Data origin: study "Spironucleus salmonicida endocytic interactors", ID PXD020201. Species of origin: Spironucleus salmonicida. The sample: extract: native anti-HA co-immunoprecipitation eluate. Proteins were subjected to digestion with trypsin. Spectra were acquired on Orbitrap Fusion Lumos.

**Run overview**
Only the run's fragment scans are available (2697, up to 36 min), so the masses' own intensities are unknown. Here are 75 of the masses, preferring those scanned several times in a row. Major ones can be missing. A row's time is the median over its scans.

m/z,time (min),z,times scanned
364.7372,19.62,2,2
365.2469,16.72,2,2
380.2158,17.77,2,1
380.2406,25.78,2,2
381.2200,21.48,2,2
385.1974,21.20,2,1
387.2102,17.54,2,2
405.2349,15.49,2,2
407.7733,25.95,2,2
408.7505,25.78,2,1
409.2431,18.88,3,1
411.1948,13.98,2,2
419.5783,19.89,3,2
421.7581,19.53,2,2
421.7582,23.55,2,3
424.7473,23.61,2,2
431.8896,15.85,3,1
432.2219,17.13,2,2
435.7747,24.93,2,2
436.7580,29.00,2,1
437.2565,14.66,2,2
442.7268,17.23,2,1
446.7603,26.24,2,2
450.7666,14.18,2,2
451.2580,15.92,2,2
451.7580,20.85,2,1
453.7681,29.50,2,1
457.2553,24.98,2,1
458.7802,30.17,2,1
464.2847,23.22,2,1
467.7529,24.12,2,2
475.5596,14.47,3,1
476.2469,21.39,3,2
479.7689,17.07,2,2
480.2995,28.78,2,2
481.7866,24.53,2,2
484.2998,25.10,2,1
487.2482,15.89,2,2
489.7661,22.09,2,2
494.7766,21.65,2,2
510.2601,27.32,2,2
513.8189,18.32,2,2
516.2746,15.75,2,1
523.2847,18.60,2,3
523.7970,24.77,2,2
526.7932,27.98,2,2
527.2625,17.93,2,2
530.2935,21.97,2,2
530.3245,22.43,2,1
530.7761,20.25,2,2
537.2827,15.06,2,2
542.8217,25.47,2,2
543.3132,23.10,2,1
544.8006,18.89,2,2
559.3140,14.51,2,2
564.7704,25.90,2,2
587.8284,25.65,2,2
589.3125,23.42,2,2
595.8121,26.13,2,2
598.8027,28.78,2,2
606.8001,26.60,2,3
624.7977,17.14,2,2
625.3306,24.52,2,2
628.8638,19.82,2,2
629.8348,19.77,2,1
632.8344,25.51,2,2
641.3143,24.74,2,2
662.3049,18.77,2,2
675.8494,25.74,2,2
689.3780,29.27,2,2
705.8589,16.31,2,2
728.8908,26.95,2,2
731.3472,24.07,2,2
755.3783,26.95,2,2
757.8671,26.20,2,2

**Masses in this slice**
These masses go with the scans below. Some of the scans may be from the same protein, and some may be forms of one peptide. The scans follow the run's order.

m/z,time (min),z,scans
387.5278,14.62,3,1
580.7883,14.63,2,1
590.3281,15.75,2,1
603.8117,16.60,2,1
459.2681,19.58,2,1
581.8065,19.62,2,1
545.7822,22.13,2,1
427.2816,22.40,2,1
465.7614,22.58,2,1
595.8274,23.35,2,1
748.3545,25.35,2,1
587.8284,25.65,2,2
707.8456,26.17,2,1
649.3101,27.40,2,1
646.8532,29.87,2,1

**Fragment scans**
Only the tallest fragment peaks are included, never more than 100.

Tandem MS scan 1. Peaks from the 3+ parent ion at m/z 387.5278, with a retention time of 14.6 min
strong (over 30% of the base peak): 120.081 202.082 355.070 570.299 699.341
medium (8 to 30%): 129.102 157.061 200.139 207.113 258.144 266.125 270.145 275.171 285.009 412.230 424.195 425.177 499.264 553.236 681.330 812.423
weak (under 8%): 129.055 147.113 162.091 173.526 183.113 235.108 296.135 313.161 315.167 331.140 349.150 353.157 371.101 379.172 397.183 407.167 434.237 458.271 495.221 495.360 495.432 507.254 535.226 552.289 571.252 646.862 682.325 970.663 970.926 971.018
Explained peaks: immonium F = 120.081; y6 = 699.341; y5 = 570.299; int. SN = 202.082; y6-H2O = 681.330; y7 = 812.423; y4 = 499.264; a2 = 207.113; y3 = 412.230; y2 = 275.171; y2-NH3 = 258.144; int. HQ = 266.125; int. ASHQ = 424.195; y1-H2O = 129.102; int. EASH = 425.177; int. ASH = 296.135; int. SHQ = 353.157; y5-H2O = 552.289; b3 = 349.150; y9^2 = 507.254; b2 = 235.108; b3-H2O = 331.140; int. SNI = 315.167; y1 = 147.113
Putative IDs:
* FSNIEASHQK [0.99]

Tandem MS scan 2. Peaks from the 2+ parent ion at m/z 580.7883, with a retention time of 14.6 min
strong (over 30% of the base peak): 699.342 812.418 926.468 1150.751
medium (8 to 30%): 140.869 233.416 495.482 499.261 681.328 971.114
The same neutral mass as scan 1, at another charge and at about the same time. Shared peaks include scan 1's y4, y6 and y7.
Explained peaks: y6 = 699.342; y7 = 812.418; y8 = 926.468; y6-H2O = 681.328; y4 = 499.261
Putative IDs:
* FSNIEASHQK [0.90]

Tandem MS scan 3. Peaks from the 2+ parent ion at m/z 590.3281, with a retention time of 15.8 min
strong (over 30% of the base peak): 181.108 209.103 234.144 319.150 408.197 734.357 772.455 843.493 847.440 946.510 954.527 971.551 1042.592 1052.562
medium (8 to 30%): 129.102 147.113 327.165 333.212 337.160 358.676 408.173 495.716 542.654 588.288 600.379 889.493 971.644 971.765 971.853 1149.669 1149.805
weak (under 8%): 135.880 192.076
Explained peaks: b7 = 734.357; y9 = 971.551; y7 = 772.455; b2 = 209.103; b8 = 847.440; y10 = 1042.592; b4 = 408.197; y9-NH3 = 954.527; b3-H2O = 319.150; y8 = 843.493; y2 = 234.144; a2 = 181.108; b9 = 946.510; b7-H2O^2 = 358.676; b3 = 337.160; y3 = 333.212; y1-H2O = 129.102; int. PTQ = 327.165; y1 = 147.113; b6-H2O = 588.288
Putative IDs:
* HAQAPTQIVSK [0.99]

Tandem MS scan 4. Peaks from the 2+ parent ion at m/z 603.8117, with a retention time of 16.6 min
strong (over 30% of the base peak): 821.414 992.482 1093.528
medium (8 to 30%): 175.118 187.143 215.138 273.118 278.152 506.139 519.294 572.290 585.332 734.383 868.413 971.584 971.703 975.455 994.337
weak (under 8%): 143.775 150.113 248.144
Explained peaks: y9 = 992.482; y7 = 821.414; y10 = 1093.528; y6 = 734.383; b2 = 215.138; a2 = 187.143; y2 = 278.152; y9-NH3 = 975.455; y4 = 519.294; int. TGN = 273.118
Putative IDs:
* ITGNSSQQIMK [0.99]

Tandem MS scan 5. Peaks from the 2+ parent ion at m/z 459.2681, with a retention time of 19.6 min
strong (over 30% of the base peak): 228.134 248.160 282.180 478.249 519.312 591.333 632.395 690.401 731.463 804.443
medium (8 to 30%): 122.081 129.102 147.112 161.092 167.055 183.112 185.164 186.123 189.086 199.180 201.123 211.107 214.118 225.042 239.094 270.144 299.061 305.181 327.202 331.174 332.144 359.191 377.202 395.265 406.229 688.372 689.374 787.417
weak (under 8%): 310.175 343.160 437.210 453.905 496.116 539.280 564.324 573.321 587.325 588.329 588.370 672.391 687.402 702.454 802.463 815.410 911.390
Explained peaks: y4 = 478.249; y6 = 690.401; y7 = 804.443; y5 = 591.333; b2 = 228.134; y2 = 248.160; b3 = 327.202; b2-NH3 = 211.107; y1-H2O = 129.102; y7-NH3 = 787.417; int. NV-CO = 186.123; y3-H2O = 359.191; y1 = 147.112; int. NV = 214.118; int. TET = 332.144; y3 = 377.202; y5-H2O = 573.321; b3-NH3 = 310.175; y6-H2O = 672.391
Putative IDs:
* INVITETK [0.99]

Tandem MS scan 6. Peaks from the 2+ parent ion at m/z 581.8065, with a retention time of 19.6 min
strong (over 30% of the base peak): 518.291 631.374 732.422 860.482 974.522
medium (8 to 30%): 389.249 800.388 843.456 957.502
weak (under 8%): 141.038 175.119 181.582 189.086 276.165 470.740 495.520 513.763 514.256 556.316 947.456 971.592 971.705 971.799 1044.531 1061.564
Explained peaks: y6 = 732.422; y5 = 631.374; y7 = 860.482; y4 = 518.291; y8 = 974.522; y7-NH3 = 843.456; y3 = 389.249; y8-NH3 = 957.502; y2 = 276.165; y9-NH3 = 1044.531; y1 = 175.119; b2 = 189.086
Putative IDs:
* TSNQTLELTR [0.99]

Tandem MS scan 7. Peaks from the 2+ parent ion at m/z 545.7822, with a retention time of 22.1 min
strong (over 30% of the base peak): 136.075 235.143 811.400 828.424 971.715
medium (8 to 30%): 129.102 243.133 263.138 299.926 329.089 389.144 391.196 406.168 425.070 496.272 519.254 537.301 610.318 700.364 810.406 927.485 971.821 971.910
Explained peaks: immonium Y = 136.075; a2 = 235.143; y6 = 828.424; y6-NH3 = 811.400; y4 = 537.301; y5 = 700.364; b3 = 391.196; y7 = 927.485; int. QYNL = 519.254; int. QYN = 406.168; b2 = 263.138; y1-H2O = 129.102
Putative IDs:
* YVQYNLYK [0.99]

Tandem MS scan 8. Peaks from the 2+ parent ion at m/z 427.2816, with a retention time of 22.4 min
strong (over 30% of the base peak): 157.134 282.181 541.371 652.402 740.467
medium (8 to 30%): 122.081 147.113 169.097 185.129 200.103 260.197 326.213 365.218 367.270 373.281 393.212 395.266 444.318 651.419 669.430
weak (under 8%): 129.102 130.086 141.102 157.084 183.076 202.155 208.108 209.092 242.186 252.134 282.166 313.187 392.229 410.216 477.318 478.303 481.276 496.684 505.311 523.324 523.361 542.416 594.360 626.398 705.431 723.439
Explained peaks: y5 = 541.371; int. PAL = 282.181; y6-NH3 = 652.402; a2 = 157.134; y7 = 740.467; b2 = 185.129; y2 = 260.197; int. PA = 169.097; b4-NH3 = 393.212; y6 = 669.430; y3 = 373.281; y1 = 147.113; int. PALI = 395.266; y4 = 444.318; int. AQ = 200.103; y1-H2O = 129.102; y7-NH3 = 723.439; y1-NH3 = 130.086; b4-H2O = 392.229; b3 = 313.187; b6 = 594.360; b5 = 481.276; int. PA-CO = 141.102; y2-H2O = 242.186
Putative IDs:
* LAQPALIK [0.99]

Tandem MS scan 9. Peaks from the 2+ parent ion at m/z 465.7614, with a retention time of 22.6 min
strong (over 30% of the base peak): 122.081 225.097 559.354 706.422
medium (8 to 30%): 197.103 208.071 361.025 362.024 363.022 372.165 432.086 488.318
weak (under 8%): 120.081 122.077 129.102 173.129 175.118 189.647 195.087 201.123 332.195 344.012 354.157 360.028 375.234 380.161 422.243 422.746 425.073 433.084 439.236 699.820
Explained peaks: y6 = 706.422; b2 = 225.097; y5 = 559.354; y4 = 488.318; b3 = 372.165; a2 = 197.103; int. FAI = 332.195; y7^2 iso1 = 422.746; y1 = 175.118; y7^2 = 422.243; y3 = 375.234; b3-H2O = 354.157; int. LS = 201.123; immonium F = 120.081; int. LS-CO = 173.129
Putative IDs:
* SHFAILSR [0.99]

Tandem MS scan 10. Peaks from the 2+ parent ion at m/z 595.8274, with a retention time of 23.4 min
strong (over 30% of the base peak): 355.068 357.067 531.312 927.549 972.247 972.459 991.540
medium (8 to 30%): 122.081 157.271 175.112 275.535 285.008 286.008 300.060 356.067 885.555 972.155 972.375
Explained peaks: y5 = 531.312; y9 = 991.540; y9-CH4SO = 927.549
Putative IDs:
* AQSM[+15.9949]ILPSSLK [0.60]

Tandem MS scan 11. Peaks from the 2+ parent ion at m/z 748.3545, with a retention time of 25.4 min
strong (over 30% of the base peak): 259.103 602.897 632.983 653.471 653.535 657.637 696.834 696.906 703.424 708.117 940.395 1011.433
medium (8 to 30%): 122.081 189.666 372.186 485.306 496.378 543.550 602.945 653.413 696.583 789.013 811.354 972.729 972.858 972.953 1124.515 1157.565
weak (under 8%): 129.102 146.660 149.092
Explained peaks: y8 = 1011.433; y7 = 940.395; b3 = 259.103; y9 = 1124.515; y6 = 811.354; b4 = 372.186
Putative IDs:
* SGNLLAEYEEQSR [0.90]

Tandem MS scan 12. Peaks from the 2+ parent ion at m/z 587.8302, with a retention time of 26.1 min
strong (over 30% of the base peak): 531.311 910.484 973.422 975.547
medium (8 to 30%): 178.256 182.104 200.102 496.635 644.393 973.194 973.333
Explained peaks: y9 = 975.547; y5 = 531.311; y6 = 644.393; b2 = 200.102
Putative IDs:
* AQSMILPSSLK [0.90]

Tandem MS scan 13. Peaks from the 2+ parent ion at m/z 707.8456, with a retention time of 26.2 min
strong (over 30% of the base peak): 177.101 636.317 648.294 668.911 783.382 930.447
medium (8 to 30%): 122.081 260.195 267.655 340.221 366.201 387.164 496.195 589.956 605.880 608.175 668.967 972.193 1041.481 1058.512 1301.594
Explained peaks: y8 = 930.447; y7 = 783.382; y6 = 636.317; y9-NH3 = 1041.481; y11 = 1301.594; y9 = 1058.512; y2 = 260.195
Putative IDs:
* IDQQFFSSSDLK [0.99]

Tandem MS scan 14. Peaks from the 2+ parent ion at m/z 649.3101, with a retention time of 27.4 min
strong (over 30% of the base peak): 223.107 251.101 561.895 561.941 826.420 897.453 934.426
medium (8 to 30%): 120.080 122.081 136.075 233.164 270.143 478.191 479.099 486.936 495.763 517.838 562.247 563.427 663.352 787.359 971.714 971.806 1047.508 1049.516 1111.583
Explained peaks: a2 = 223.107; y7 = 934.426; b2 = 251.101; y8 = 1047.508; y6 = 787.359; int. DQYA = 478.191; immonium Y = 136.075; immonium F = 120.080
Putative IDs:
* SYLFDQYAYK [0.90]

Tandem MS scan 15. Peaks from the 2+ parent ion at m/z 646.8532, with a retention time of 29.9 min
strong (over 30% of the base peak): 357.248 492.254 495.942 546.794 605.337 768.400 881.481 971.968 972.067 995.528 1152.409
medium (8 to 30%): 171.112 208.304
Explained peaks: y4 = 492.254; y9^2 = 546.794; y6 = 768.400; y7 = 881.481; y5 = 605.337; y8 = 995.528; int. IG = 171.112
Putative IDs:
* SLPNLYIGPYR [0.99]

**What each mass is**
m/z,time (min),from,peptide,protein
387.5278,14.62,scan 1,FSNIEASHQK,HECT domain-containing protein (A0A9P8LZF7)
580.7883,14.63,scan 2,FSNIEASHQK,HECT domain-containing protein (A0A9P8LZF7)
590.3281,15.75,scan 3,HAQAPTQIVSK,HECT domain-containing protein (A0A9P8LZF7)
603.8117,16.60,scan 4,ITGNSSQQIMK,Uncharacterized protein (V6M041)
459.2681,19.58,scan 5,INVITETK,RING Zn-finger domain-containing protein (V6LHB9)
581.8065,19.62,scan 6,TSNQTLELTR,HECT domain-containing protein (A0A9P8LZF7)
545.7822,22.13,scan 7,YVQYNLYK,HECT domain-containing protein (A0A9P8LZF7)
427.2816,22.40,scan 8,LAQPALIK,RING Zn-finger domain-containing protein (V6LHB9)
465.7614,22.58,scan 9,SHFAILSR,HECT domain-containing protein (A0A9P8LZF7)
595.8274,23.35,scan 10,AQSM[+15.9949]ILPSSLK (uncertain),"RING Zn-finger domain-containing protein (V6LHB9), if the peptide is right"
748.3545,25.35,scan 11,SGNLLAEYEEQSR,HECT domain-containing protein (A0A9P8LZF7)
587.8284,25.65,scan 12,AQSMILPSSLK,RING Zn-finger domain-containing protein (V6LHB9)
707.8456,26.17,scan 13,IDQQFFSSSDLK,RING Zn-finger domain-containing protein (V6LHB9)
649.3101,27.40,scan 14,SYLFDQYAYK,Uncharacterized protein (V6M041)
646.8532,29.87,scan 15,SLPNLYIGPYR,HECT domain-containing protein (A0A9P8LZF7)

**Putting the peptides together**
- Scans 1, 2, 3, 6, 7, 9, 11 and 15: 7 peptides of HECT domain-containing protein (SS50377_20383, A0A9P8LZF7). These scans cover residues 104-114, 154-163, 275-282, 492-502, 586-593, 685-697 and 960-969 of its 1121 residues.
- Scans 4 and 14: 2 peptides of Uncharacterized protein (SS50377_10321, V6M041). These scans cover residues 138-148 and 820-829 of its 954 residues.
- Scans 5, 8, 12 and 13: 4 peptides of RING Zn-finger domain-containing protein (SS50377_16724, V6LHB9). These scans cover residues 48-58, 135-146, 603-610 and 664-671 of its 868 residues. Scan 10 may belong here too.